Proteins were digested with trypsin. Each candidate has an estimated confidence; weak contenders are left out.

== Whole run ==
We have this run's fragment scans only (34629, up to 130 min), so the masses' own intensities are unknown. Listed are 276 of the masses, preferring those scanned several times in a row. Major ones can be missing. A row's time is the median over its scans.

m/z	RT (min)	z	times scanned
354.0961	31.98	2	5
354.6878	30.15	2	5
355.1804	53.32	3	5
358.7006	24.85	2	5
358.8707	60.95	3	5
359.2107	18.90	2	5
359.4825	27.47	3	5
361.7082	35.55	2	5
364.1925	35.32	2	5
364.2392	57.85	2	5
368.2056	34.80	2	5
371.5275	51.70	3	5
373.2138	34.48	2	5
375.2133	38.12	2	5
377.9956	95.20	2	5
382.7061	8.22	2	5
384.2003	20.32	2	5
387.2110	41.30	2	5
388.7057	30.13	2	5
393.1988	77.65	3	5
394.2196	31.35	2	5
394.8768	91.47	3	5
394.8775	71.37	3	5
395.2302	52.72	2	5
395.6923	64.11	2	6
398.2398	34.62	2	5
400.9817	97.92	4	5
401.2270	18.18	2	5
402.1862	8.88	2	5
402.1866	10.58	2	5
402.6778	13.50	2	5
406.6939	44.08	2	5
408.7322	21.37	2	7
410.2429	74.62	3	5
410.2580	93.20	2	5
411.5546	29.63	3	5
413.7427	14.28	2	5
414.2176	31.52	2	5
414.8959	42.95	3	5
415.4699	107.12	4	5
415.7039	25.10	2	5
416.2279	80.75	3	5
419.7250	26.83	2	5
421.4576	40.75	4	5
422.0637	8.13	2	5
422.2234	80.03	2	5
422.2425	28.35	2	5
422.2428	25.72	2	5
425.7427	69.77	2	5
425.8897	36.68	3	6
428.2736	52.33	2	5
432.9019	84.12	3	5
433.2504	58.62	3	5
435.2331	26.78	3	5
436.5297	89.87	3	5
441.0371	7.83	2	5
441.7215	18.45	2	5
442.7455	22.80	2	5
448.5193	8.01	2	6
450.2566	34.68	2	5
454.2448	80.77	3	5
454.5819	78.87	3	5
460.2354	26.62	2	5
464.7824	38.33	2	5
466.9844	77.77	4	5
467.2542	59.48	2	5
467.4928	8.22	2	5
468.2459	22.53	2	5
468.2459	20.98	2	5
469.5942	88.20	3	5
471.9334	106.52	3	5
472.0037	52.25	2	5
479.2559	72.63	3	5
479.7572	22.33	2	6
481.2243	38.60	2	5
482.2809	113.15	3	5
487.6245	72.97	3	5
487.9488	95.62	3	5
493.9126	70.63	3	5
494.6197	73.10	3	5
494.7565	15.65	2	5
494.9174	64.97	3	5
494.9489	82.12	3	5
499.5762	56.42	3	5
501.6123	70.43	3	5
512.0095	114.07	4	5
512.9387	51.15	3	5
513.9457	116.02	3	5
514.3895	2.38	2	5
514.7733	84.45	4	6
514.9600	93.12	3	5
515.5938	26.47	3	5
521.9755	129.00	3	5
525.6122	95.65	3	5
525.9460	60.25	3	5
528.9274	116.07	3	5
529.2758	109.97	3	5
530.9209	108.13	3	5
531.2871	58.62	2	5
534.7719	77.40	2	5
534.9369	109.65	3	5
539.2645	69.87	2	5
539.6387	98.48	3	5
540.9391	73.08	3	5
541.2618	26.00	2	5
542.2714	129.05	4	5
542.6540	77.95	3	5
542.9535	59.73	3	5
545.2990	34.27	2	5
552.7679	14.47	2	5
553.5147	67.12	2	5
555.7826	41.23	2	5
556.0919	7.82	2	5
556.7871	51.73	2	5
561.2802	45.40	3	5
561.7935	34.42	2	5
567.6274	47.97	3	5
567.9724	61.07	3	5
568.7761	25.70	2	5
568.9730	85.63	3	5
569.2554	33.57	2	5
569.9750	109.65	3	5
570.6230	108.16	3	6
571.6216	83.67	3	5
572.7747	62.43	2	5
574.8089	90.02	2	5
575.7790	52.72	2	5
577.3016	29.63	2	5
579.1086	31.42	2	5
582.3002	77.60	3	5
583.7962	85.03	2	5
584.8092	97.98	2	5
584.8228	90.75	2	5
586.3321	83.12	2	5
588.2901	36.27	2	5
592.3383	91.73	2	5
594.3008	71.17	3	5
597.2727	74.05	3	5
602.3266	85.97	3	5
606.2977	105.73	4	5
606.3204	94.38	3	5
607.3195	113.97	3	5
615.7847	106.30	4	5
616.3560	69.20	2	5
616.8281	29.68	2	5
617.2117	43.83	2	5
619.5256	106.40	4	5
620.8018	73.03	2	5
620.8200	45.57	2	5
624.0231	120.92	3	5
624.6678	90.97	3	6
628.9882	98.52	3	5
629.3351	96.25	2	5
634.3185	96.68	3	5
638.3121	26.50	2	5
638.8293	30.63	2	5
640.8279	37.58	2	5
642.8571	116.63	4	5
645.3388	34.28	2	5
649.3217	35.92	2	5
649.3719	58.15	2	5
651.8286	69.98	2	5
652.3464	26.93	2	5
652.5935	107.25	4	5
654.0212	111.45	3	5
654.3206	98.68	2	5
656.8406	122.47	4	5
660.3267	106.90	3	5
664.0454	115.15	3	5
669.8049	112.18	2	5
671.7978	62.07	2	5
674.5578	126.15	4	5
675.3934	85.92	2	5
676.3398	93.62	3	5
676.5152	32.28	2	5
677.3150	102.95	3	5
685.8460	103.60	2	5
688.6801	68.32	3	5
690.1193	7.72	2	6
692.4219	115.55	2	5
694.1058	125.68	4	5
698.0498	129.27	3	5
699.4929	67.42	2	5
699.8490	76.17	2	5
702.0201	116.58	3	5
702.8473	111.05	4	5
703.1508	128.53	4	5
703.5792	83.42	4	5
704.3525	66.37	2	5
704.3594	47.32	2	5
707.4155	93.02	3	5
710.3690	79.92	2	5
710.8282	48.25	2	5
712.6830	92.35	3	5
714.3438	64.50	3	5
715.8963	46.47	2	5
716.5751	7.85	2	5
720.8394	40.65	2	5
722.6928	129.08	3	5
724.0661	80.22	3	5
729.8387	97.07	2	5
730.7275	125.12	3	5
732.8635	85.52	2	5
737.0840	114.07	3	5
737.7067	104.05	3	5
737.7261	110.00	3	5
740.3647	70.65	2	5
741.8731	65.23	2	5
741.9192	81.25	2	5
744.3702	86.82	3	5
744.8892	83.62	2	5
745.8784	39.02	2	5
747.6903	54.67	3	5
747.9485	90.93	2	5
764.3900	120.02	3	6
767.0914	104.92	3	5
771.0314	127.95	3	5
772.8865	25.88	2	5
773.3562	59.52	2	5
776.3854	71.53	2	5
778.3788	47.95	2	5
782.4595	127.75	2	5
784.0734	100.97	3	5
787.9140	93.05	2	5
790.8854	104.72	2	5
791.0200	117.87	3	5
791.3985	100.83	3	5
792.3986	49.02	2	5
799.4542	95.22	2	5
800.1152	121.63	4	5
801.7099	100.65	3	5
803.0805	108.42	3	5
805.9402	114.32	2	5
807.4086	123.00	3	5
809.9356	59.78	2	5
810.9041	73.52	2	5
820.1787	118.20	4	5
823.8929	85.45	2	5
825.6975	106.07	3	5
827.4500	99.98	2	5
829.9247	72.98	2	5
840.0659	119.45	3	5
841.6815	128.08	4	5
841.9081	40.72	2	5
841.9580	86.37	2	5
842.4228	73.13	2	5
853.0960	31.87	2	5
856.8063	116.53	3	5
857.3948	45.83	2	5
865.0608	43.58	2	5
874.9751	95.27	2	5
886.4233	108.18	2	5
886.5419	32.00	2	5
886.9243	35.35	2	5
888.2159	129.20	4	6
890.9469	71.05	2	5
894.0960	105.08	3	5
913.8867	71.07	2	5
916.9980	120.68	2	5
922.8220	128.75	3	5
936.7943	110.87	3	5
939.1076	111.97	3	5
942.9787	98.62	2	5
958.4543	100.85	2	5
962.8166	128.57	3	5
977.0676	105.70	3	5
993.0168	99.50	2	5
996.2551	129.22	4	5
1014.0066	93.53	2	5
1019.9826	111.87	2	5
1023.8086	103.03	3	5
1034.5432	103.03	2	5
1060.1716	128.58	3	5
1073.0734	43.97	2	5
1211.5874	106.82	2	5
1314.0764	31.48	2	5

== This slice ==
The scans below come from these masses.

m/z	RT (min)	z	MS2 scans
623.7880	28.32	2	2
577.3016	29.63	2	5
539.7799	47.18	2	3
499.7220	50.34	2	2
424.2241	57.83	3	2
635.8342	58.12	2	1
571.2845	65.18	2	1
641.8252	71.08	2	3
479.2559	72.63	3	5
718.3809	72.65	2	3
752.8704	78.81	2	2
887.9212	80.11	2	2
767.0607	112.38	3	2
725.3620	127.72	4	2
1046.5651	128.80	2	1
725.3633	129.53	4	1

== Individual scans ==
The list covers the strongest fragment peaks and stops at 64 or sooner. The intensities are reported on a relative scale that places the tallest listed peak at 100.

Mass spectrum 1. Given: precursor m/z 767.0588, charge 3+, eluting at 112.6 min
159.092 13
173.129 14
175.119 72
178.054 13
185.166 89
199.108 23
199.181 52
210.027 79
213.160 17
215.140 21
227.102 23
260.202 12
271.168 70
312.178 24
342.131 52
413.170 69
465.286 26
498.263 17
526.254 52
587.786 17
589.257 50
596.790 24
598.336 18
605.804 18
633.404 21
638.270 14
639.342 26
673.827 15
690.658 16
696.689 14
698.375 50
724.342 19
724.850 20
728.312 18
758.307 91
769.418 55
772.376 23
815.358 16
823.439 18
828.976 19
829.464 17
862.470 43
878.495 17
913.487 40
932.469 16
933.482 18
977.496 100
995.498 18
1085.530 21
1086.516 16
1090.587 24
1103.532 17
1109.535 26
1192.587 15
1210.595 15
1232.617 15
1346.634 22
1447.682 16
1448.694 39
Proposed peptide: VLPEDAILTN[Deamidated]GAGNYATWVHR isolated at M+1 [90%]
Matched peaks: 175.119 y1 +R | 312.178 y2 +H | 698.375 y5 +TWV | 769.418 y6 +A | 932.469 y7 +Y | 1103.532 y9 +GN | 587.786 y10(2+) +A | 1346.634 y12 +N[Deamidated]G | 673.827 y12(2+) | 1447.682 y13 +T | 724.342 y13(2+) | 213.160 b2 +VL | 1085.530 y9-H2O | 1086.516 y9-NH3 | 772.376 y14-NH3(2+) | 185.166 a2 | 342.131 PED internal | 413.170 PEDA internal | 526.254 PEDAI internal | 159.092 immonium W | 724.850 y13(2+) M+1 | 1448.694 y13 M+1

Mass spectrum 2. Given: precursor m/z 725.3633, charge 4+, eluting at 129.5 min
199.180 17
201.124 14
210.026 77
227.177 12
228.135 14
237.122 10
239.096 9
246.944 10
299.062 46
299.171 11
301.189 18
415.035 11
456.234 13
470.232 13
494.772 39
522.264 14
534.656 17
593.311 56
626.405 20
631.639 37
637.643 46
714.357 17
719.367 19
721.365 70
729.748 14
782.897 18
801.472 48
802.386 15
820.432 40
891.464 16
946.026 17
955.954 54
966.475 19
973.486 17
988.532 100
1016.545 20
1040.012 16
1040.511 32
Proposed peptide: ASTKVDEAHIFIDHMSQPAVQSLMSR [90%]
Matched peaks: 593.311 y5 | 721.365 y6 +Q | 820.432 y7 +V | 891.464 y8 +A | 988.532 y9 +P | 494.772 y9(2+) | 802.386 b8 | 470.232 b9(2+) +H | 714.357 b13(2+) | 782.897 b14(2+) +H | 522.264 b14(3+) | 955.954 b17(2+) +MSQ | 637.643 b17(3+) | 1040.012 b19(2+) +PA | 1040.511 y18-NH3(2+) | 201.124 SL internal | 228.135 VQ internal | 299.171 AVQ internal

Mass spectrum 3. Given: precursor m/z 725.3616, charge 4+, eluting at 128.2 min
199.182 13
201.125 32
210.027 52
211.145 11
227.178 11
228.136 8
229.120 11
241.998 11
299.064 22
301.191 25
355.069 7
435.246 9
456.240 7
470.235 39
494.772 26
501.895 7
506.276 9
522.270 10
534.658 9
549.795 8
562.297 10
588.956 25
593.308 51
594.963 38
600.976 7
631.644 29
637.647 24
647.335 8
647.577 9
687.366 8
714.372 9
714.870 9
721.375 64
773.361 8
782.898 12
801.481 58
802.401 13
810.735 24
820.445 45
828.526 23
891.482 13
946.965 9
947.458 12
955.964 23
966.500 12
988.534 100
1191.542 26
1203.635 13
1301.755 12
The same precursor as scan 2. The peaks in common include that scan's b17(2+), b17(3+), y5, y6, y7, y8, y9 and y9(2+).
Proposed peptide: ASTKVDEAHIFIDHMSQPAVQSLMSR [90%]
Matched peaks: 506.276 y4 | 593.308 y5 +S | 721.375 y6 +Q | 820.445 y7 +V | 891.482 y8 +A | 988.534 y9 +P | 494.772 y9(2+) | 1203.635 y11 +SQ | 802.401 b8 | 470.235 b9(2+) +H | 714.372 b13(2+) | 782.898 b14(2+) +H | 522.270 b14(3+) | 594.963 b16(3+) +MS | 955.964 b17(2+) +Q | 637.647 b17(3+) | 549.795 y10-H2O(2+) | 946.965 b17-H2O(2+) | 947.458 b17-NH3(2+) | 201.125 SL internal | 228.136 VQ internal | 229.120 ID internal | 714.870 b13(2+) M+1

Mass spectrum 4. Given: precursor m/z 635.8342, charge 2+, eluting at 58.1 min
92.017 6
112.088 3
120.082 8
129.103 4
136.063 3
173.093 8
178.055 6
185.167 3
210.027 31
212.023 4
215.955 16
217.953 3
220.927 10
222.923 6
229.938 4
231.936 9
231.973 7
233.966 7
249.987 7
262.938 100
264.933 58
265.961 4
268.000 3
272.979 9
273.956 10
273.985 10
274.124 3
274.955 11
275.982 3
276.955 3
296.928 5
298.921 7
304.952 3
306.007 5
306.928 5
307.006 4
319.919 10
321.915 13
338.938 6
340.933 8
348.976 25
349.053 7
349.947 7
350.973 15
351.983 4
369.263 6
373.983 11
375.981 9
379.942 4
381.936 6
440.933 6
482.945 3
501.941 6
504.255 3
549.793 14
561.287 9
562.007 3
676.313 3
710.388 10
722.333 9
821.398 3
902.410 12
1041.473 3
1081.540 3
Proposed peptide: IVRPEDMTRPG [90%]
Matched peaks: 173.093 y2 +PG | 561.287 y5 +MTR | 676.313 y6 +D | 902.410 y8 +PE | 369.263 b3 +IVR | 710.388 b6 +PED | 549.793 b9(2+) +MTR | 185.167 a2 | 112.088 immonium R-NH3

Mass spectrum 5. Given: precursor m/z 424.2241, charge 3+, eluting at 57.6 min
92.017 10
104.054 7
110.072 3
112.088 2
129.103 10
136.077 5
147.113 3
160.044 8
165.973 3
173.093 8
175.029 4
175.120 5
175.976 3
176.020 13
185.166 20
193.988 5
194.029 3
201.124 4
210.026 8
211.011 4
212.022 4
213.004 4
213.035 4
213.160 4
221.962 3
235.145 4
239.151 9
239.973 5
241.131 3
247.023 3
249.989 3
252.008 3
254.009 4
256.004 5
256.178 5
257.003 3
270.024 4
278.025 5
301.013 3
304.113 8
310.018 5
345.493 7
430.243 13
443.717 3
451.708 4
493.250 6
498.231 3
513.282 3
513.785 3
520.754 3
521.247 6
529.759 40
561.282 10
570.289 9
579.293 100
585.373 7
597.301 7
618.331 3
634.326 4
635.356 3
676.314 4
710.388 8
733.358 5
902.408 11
The same neutral mass as scan 4, in a different charge state and at about the same time. Recurring here: scan 4's b6, y2, y5, y6 and y8.
Proposed peptide: IVRPEDMTRPG [99%]
Matched peaks: 173.093 y2 +PG | 430.243 y4 +TR | 561.282 y5 +M | 676.314 y6 +D | 902.408 y8 +PE | 451.708 y8(2+) | 529.759 y9(2+) +R | 579.293 y10(2+) +V | 213.160 b2 +IV | 710.388 b6 | 520.754 y9-H2O(2+) | 521.247 y9-NH3(2+) | 570.289 y10-H2O(2+) | 185.166 a2 | 256.178 VR internal | 498.231 RPED internal | 104.054 immonium M | 112.088 immonium R-NH3

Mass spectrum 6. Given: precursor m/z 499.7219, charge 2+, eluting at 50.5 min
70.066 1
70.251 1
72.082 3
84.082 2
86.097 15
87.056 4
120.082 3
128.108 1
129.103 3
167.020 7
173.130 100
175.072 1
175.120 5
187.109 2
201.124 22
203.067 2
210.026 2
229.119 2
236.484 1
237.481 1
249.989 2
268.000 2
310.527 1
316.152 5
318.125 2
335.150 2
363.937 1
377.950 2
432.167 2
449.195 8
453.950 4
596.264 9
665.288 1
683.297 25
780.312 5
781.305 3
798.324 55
Proposed peptide: SLDSFNC[Carbamidomethyl]R [99%]
Matched peaks: 175.120 y1 +R | 335.150 y2 +C[Carbamidomethyl] | 449.195 y3 +N | 596.264 y4 +F | 683.297 y5 +S | 798.324 y6 +D | 201.124 b2 +SL | 316.152 b3 +D | 318.125 y2-NH3 | 432.167 y3-NH3 | 665.288 y5-H2O | 780.312 y6-H2O | 781.305 y6-NH3 | 173.130 a2 | 175.072 DS-CO internal | 203.067 DS internal | 229.119 LD internal | 86.097 immonium L/I | 87.056 immonium N | 120.082 immonium F

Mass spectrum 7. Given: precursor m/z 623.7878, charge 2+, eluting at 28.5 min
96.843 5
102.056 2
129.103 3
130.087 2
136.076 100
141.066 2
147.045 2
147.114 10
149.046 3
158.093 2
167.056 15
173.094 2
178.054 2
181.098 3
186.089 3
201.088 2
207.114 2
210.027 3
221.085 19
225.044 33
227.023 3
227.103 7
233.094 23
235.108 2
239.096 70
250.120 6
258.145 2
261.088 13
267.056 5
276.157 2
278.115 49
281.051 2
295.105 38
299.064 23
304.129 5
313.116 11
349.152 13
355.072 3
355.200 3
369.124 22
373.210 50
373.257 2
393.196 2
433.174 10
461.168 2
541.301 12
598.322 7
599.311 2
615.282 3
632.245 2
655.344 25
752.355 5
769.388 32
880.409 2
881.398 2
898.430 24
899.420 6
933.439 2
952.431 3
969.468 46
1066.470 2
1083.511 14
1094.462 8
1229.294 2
Proposed peptide: YNAENGGPAPEK [99%]
Matched peaks: 147.114 y1 +K | 276.157 y2 +E | 373.210 y3 +P | 541.301 y5 +PA | 598.322 y6 +G | 655.344 y7 +G | 769.388 y8 +N | 898.430 y9 +E | 969.468 y10 +A | 1083.511 y11 +N | 278.115 b2 +YN | 349.152 b3 +A | 129.103 y1-H2O | 130.087 y1-NH3 | 258.145 y2-H2O | 355.200 y3-H2O | 752.355 y8-NH3 | 881.398 y9-NH3 | 261.088 b2-NH3 | 461.168 b4-NH3 | 250.120 a2 | 615.282 p-NH3(2+) | 158.093 NA-CO internal | 173.094 AE-CO internal | 186.089 NA internal | 201.088 AE internal | 227.103 PE internal | 102.056 immonium E | 136.076 immonium Y

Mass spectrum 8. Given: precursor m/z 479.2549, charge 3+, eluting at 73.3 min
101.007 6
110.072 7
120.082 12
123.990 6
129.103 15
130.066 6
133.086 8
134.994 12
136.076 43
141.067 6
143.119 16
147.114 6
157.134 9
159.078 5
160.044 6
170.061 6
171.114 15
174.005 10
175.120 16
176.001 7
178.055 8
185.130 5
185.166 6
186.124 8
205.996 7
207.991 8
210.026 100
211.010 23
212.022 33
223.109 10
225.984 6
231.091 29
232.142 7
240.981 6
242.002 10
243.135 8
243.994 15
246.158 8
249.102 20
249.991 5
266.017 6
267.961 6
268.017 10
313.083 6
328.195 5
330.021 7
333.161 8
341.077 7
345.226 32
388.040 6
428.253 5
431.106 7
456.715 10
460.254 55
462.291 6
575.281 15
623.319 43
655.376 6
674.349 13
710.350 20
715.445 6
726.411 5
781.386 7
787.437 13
Proposed peptide: ADKLLNASYDVAR [99%]
Matched peaks: 175.120 y1 +R | 246.158 y2 +A | 345.226 y3 +V | 460.254 y4 +D | 623.319 y5 +Y | 710.350 y6 +S | 781.386 y7 +A | 428.253 b4 | 655.376 b6 +LN | 328.195 b6(2+) | 726.411 b7 +A | 674.349 y12-NH3(2+) | 159.078 a2 | 136.076 immonium Y

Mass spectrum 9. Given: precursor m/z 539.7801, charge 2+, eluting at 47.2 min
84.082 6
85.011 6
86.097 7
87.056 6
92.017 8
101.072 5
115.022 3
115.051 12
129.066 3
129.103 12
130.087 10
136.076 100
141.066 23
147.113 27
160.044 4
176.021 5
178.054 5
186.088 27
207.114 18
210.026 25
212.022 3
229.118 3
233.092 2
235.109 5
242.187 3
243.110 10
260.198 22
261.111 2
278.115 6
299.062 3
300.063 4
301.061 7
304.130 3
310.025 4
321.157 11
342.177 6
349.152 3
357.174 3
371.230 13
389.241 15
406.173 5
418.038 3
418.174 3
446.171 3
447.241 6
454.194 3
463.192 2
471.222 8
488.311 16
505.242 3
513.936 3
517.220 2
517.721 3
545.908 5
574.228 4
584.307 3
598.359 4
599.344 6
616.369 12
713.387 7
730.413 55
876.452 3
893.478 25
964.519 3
Proposed peptide: GGAYNQVELK [99%]
Matched peaks: 147.113 y1 +K | 260.198 y2 +L | 389.241 y3 +E | 488.311 y4 +V | 616.369 y5 +Q | 730.413 y6 +N | 893.478 y7 +Y | 447.241 y7(2+) | 964.519 y8 +A | 115.051 b2 +GG | 186.088 b3 +A | 349.152 b4 +Y | 463.192 b5 +N | 129.103 y1-H2O | 130.087 y1-NH3 | 242.187 y2-H2O | 371.230 y3-H2O | 598.359 y5-H2O | 599.344 y5-NH3 | 713.387 y6-NH3 | 876.452 y7-NH3 | 446.171 b5-NH3 | 574.228 b6-NH3 | 87.056 a2 | 321.157 a4 | 129.066 GA internal | 207.114 AY-CO internal | 229.118 VE internal | 235.109 AY internal | 243.110 NQ internal | 278.115 YN internal | 342.177 NQV internal | 406.173 YNQ internal | 471.222 NQVE internal | 505.242 YNQV internal | 84.082 immonium K-NH3 | 86.097 immonium L/I | 101.072 immonium Q | 136.076 immonium Y

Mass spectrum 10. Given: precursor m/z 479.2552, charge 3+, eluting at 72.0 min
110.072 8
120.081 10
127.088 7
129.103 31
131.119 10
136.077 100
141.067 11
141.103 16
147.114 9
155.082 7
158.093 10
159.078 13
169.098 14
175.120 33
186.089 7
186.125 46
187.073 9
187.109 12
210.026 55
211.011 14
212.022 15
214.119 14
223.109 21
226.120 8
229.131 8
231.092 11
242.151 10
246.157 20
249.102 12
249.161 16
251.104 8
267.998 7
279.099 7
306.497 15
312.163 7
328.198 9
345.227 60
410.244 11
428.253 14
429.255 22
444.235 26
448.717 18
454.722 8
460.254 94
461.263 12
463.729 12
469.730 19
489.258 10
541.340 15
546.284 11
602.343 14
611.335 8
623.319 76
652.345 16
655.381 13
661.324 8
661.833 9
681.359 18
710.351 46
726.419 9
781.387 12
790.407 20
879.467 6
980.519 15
Same precursor as scan 8. The peaks in common include scan 8's b7, y1, y2, y3, y4, y5, y6 and y7.
Proposed peptide: ADKLLNASYDVAR [99%]
Matched peaks: 175.120 y1 +R | 246.157 y2 +A | 345.227 y3 +V | 460.254 y4 +D | 623.319 y5 +Y | 312.163 y5(2+) | 710.351 y6 +S | 781.387 y7 +A | 187.073 b2 +AD | 428.253 b4 +KL | 541.340 b5 +L | 655.381 b6 +N | 328.198 b6(2+) | 726.419 b7 +A | 158.093 y1-NH3 | 229.131 y2-NH3 | 410.244 b4-H2O | 159.078 a2 | 186.089 NA internal | 223.109 SY-CO internal | 251.104 SY internal | 279.099 YD internal | 136.077 immonium Y

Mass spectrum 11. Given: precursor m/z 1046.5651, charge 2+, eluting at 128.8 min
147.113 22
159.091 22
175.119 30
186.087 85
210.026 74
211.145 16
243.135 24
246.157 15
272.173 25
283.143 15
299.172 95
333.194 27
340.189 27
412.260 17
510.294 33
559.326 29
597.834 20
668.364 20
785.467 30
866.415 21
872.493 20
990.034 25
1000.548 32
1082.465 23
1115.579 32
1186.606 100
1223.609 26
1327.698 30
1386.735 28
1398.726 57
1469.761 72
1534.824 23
Proposed peptide: ANIIFFSIAN[Deamidated]GASPLEIWK [90%]
Matched peaks: 147.113 y1 +K | 333.194 y2 +W | 785.467 y6 | 872.493 y7 +S | 1000.548 y9 +GA | 1115.579 y10 +N[Deamidated] | 1186.606 y11 +A | 1386.735 y13 +SI | 186.087 b2 +AN | 299.172 b3 +I | 412.260 b4 +I | 559.326 b5 +F | 211.145 PL internal | 243.135 LE internal | 340.189 PLE internal | 159.091 immonium W

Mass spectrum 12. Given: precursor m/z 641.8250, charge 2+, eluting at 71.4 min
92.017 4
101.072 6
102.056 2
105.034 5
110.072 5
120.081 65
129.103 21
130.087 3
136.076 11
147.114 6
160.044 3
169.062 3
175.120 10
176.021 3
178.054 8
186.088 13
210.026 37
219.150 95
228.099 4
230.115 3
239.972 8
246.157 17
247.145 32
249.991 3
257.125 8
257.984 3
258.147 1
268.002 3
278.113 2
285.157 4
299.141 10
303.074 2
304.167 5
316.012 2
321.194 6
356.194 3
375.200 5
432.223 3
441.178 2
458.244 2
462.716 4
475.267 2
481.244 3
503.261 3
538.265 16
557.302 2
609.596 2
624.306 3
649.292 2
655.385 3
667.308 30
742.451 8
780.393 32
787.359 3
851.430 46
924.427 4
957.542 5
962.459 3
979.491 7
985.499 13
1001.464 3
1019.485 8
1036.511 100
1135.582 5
Proposed peptide: FVGQAIEYEAR [99%]
Matched peaks: 175.120 y1 +R | 246.157 y2 +A | 375.200 y3 +E | 538.265 y4 +Y | 667.308 y5 +E | 780.393 y6 +I | 851.430 y7 +A | 979.491 y8 +Q | 1036.511 y9 +G | 1135.582 y10 +V | 247.145 b2 +FV | 304.167 b3 +G | 432.223 b4 +Q | 503.261 b5 +A | 649.292 y5-H2O | 962.459 y8-NH3 | 481.244 y8-H2O(2+) | 1019.485 b9-H2O | 219.150 a2 | 475.267 a5 | 186.088 GQ internal | 257.125 GQA internal | 285.157 VGQ internal | 356.194 VGQA internal | 101.072 immonium Q | 102.056 immonium E | 120.081 immonium F | 136.076 immonium Y

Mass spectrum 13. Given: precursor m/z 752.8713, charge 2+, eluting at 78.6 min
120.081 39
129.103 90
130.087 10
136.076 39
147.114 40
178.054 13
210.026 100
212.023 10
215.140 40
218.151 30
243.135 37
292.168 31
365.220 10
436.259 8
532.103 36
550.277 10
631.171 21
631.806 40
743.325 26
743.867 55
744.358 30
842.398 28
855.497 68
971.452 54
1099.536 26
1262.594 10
Proposed peptide: ELYKEYNEAFAK [99%]
Matched peaks: 147.114 y1 +K | 218.151 y2 +A | 365.220 y3 +F | 436.259 y4 +A | 971.452 y8 | 550.277 y9(2+) +K | 631.806 y10(2+) +Y | 243.135 b2 +EL | 129.103 y1-H2O | 130.087 y1-NH3 | 215.140 a2 | 743.867 p-H2O(2+) | 744.358 p-NH3(2+) | 292.168 YK internal | 120.081 immonium F | 136.076 immonium Y

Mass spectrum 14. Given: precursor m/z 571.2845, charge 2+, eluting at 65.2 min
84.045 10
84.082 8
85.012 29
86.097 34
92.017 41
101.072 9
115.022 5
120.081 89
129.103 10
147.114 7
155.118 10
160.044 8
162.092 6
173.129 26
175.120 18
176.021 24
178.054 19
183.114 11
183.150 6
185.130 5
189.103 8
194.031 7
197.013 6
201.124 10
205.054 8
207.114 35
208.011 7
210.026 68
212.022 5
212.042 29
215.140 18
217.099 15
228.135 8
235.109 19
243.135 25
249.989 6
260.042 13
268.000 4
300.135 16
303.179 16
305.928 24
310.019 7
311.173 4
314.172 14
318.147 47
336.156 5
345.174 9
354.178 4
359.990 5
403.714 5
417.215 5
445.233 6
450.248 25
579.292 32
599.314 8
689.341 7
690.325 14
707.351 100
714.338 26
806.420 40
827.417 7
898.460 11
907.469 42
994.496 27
Proposed peptide: FSTVQEFGAR [99%]
Matched peaks: 175.120 y1 +R | 303.179 y3 +GA | 450.248 y4 +F | 579.292 y5 +E | 707.351 y6 +Q | 354.178 y6(2+) | 806.420 y7 +V | 403.714 y7(2+) | 907.469 y8 +T | 994.496 y9 +S | 235.109 b2 +FS | 336.156 b3 +T | 689.341 y6-H2O | 690.325 y6-NH3 | 345.174 y6-H2O(2+) | 445.233 y8-H2O(2+) | 217.099 b2-H2O | 318.147 b3-H2O | 417.215 b4-H2O | 207.114 a2 | 173.129 TV-CO internal | 183.114 TV-H2O internal | 201.124 TV internal | 228.135 VQ internal | 84.045 immonium E-H2O | 101.072 immonium Q | 120.081 immonium F

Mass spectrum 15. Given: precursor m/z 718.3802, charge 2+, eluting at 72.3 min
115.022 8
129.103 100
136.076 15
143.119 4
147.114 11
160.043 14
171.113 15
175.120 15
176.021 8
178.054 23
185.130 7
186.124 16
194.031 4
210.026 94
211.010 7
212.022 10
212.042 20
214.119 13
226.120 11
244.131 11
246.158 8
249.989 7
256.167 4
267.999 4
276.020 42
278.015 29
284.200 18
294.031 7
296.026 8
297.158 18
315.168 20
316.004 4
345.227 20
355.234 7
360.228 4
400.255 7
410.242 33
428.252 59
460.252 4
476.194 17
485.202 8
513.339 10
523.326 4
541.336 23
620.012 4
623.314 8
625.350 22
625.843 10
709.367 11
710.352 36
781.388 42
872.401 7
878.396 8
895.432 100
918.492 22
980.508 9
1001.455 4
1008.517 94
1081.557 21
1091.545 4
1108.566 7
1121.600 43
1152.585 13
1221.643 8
The same neutral mass as scan 10, in a different charge state and at about the same time. Recurring here: scan 10's b5, y1, y2, y3, y4, y5, y6 and y7.
Proposed peptide: ADKLLNASYDVAR [99%]
Matched peaks: 175.120 y1 +R | 246.158 y2 +A | 345.227 y3 +V | 460.252 y4 +D | 623.314 y5 +Y | 710.352 y6 +S | 781.388 y7 +A | 895.432 y8 +N | 1008.517 y9 +L | 1121.600 y10 +L | 625.350 y11(2+) +K | 315.168 b3 +ADK | 428.252 b4 +L | 541.336 b5 +L | 1091.545 b10 | 297.158 b3-H2O | 410.242 b4-H2O | 523.326 b5-H2O | 400.255 a4 | 513.339 a5 | 143.119 VA-CO internal | 171.113 VA internal | 244.131 DK internal | 136.076 immonium Y

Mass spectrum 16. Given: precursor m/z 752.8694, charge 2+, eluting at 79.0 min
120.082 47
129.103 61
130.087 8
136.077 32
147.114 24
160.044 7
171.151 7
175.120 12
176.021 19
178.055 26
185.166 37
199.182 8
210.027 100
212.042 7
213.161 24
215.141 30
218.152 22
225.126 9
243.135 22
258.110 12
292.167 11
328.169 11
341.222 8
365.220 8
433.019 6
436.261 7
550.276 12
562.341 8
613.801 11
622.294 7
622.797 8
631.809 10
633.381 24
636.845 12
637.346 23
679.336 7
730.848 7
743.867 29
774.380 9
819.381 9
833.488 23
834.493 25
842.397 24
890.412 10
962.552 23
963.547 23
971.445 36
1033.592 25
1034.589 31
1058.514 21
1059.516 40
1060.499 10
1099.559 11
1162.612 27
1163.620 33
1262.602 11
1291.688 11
The same precursor as scan 13 and at about the same time. Shared peaks include that scan's b2, y1, y2, y3, y4, y8, y9(2+) and y10(2+).
Proposed peptide: ELYKEYNEAFAK [99%]
Matched peaks: 147.114 y1 +K | 218.152 y2 +A | 365.220 y3 +F | 436.261 y4 +A | 679.336 y6 +NE | 842.397 y7 +Y | 971.445 y8 +E | 1099.559 y9 +K | 550.276 y9(2+) | 1262.602 y10 +Y | 631.809 y10(2+) | 243.135 b2 +EL | 129.103 y1-H2O | 130.087 y1-NH3 | 622.797 y10-H2O(2+) | 225.126 b2-H2O | 215.141 a2 | 743.867 p-H2O(2+) | 120.082 immonium F | 136.077 immonium Y

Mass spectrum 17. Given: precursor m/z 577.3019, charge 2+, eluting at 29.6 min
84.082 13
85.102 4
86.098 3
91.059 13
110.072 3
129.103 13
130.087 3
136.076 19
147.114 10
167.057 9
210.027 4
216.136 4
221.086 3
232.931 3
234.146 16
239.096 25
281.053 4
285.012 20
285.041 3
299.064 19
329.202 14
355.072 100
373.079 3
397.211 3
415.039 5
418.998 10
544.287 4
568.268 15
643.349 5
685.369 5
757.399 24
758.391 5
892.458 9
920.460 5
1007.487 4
Proposed peptide: RATNTVNYSK [99%]
Matched peaks: 147.114 y1 +K | 234.146 y2 +S | 397.211 y3 +Y | 544.287 b5 | 757.399 b7 +VN | 920.460 b8 +Y | 1007.487 b9 +S | 129.103 y1-H2O | 130.087 y1-NH3 | 216.136 y2-H2O | 84.082 immonium K-NH3 | 136.076 immonium Y

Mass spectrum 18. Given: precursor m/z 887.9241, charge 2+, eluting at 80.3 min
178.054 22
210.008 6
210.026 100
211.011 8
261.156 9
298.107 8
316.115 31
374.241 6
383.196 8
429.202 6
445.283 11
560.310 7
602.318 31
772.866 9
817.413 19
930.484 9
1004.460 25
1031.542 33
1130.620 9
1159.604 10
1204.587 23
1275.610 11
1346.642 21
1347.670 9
Proposed peptide: EDAIAATVDDTAPETAGK [90%]
Matched peaks: 602.318 y6 | 1004.460 y10 | 1204.587 y12 +TV | 1275.610 y13 +A | 1346.642 y14 +A | 316.115 b3 +EDA | 429.202 b4 +I | 298.107 b3-H2O

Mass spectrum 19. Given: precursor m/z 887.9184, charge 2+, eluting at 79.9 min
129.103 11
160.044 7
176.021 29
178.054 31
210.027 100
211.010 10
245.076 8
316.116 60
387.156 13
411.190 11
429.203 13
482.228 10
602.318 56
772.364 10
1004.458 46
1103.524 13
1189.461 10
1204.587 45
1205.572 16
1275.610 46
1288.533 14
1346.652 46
Same precursor as scan 18 and at about the same time. The peaks in common include scan 18's b3, b4, y6, y10, y12, y13 and y14.
Proposed peptide: EDAIAATVDDTAPETAGK [90%]
Matched peaks: 602.318 y6 | 1004.458 y10 | 1103.524 y11 +V | 1204.587 y12 +T | 1275.610 y13 +A | 1346.652 y14 +A | 245.076 b2 +ED | 316.116 b3 +A | 429.203 b4 +I | 129.103 y1-H2O | 411.190 b4-H2O | 482.228 b5-H2O

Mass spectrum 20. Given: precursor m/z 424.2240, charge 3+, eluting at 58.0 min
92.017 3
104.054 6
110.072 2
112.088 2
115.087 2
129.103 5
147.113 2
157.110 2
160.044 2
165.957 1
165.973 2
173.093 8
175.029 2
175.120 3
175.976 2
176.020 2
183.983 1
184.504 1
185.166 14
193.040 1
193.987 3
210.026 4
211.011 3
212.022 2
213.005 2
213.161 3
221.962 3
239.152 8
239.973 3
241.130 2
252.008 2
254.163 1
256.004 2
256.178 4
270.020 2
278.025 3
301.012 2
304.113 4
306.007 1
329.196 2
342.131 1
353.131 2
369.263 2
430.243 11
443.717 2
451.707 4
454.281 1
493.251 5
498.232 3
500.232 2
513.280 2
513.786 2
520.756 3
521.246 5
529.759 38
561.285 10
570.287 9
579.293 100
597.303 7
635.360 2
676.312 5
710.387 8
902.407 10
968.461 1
The same precursor as scan 5 and at about the same time. The peaks in common include scan 5's y2, y4, y5, y6, y8, y8(2+), y9(2+) and y10(2+).
Proposed peptide: IVRPEDMTRPG [99%]
Matched peaks: 173.093 y2 +PG | 329.196 y3 +R | 430.243 y4 +T | 561.285 y5 +M | 676.312 y6 +D | 902.407 y8 +PE | 451.707 y8(2+) | 529.759 y9(2+) +R | 579.293 y10(2+) +V | 213.161 b2 +IV | 369.263 b3 +R | 710.387 b6 +PED | 520.756 y9-H2O(2+) | 521.246 y9-NH3(2+) | 570.287 y10-H2O(2+) | 185.166 a2 | 254.163 RP internal | 256.178 VR internal | 342.131 PED internal | 498.232 RPED internal | 104.054 immonium M | 112.088 immonium R-NH3

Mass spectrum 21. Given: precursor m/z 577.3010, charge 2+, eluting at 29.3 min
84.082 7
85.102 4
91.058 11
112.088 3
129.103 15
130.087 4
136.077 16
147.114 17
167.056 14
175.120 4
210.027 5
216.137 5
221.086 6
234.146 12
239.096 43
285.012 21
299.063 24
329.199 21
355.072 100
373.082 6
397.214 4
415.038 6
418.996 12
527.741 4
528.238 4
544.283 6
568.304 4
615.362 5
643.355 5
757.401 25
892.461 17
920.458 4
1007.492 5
Same precursor as scan 17 and at about the same time. Recurring here: scan 17's b5, b7, b8, b9, y1, y2 and y3.
Proposed peptide: RATNTVNYSK [99%]
Matched peaks: 147.114 y1 +K | 234.146 y2 +S | 397.214 y3 +Y | 329.199 b3 +RAT | 544.283 b5 +NT | 643.355 b6 +V | 757.401 b7 +N | 920.458 b8 +Y | 1007.492 b9 +S | 129.103 y1-H2O | 130.087 y1-NH3 | 216.137 y2-H2O | 615.362 a6 | 892.461 a8 | 568.304 p-H2O(2+) | 84.082 immonium K-NH3 | 112.088 immonium R-NH3 | 136.077 immonium Y

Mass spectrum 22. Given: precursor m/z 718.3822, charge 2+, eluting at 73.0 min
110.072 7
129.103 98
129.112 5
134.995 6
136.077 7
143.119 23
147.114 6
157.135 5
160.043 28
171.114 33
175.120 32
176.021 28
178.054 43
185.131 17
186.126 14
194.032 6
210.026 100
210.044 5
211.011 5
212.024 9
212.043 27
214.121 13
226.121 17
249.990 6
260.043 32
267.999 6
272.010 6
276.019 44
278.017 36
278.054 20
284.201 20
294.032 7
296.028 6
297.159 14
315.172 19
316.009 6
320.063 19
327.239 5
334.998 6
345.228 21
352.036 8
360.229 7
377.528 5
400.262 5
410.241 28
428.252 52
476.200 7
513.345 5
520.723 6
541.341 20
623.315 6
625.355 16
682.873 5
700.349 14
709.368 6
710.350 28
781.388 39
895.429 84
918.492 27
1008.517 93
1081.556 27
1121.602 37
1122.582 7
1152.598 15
Same precursor as scan 15. Recurring here: that scan's y3, y5, y6, y7, y8, y9, y10 and y11(2+).
Proposed peptide: ADKLLNASYDVAR [99%]
Matched peaks: 175.120 y1 +R | 345.228 y3 +VA | 623.315 y5 +YD | 710.350 y6 +S | 781.388 y7 +A | 895.429 y8 +N | 1008.517 y9 +L | 1121.602 y10 +L | 625.355 y11(2+) +K | 682.873 y12(2+) +D | 315.172 b3 +ADK | 428.252 b4 +L | 541.341 b5 +L | 297.159 b3-H2O | 410.241 b4-H2O | 513.345 a5 | 709.368 p-H2O(2+) | 136.077 immonium Y

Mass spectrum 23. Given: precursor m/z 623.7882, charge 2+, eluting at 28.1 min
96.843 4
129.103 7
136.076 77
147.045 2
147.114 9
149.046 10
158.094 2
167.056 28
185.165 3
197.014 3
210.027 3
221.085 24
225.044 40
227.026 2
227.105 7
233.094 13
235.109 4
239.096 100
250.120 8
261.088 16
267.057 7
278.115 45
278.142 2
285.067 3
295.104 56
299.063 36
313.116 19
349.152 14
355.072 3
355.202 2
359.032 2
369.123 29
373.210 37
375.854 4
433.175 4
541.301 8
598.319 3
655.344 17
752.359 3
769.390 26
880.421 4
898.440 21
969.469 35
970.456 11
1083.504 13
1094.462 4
The same precursor as scan 7 and at about the same time. The peaks in common include scan 7's y1, y3, y5, y6, y7, y8, y10 and y11.
Proposed peptide: YNAENGGPAPEK [99%]
Matched peaks: 147.114 y1 +K | 373.210 y3 +PE | 541.301 y5 +PA | 598.319 y6 +G | 655.344 y7 +G | 769.390 y8 +N | 969.469 y10 +AE | 1083.504 y11 +N | 278.115 b2 +YN | 349.152 b3 +A | 129.103 y1-H2O | 355.202 y3-H2O | 752.359 y8-NH3 | 880.421 y9-H2O | 261.088 b2-NH3 | 250.120 a2 | 227.105 PE internal | 136.076 immonium Y

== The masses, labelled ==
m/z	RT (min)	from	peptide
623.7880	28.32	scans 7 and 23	YNAENGGPAPEK
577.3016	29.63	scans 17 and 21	RATNTVNYSK
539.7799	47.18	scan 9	GGAYNQVELK
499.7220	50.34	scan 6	SLDSFNC[Carbamidomethyl]R
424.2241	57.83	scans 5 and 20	IVRPEDMTRPG
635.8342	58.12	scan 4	IVRPEDMTRPG
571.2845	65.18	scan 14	FSTVQEFGAR
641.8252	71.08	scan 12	FVGQAIEYEAR
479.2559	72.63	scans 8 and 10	ADKLLNASYDVAR
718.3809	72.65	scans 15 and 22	ADKLLNASYDVAR
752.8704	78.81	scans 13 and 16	ELYKEYNEAFAK
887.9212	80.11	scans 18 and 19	EDAIAATVDDTAPETAGK
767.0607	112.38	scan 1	VLPEDAILTN[Deamidated]GAGNYATWVHR isolated at M+1
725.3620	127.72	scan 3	ASTKVDEAHIFIDHMSQPAVQSLMSR
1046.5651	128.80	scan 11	ANIIFFSIAN[Deamidated]GASPLEIWK
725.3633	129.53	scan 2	ASTKVDEAHIFIDHMSQPAVQSLMSR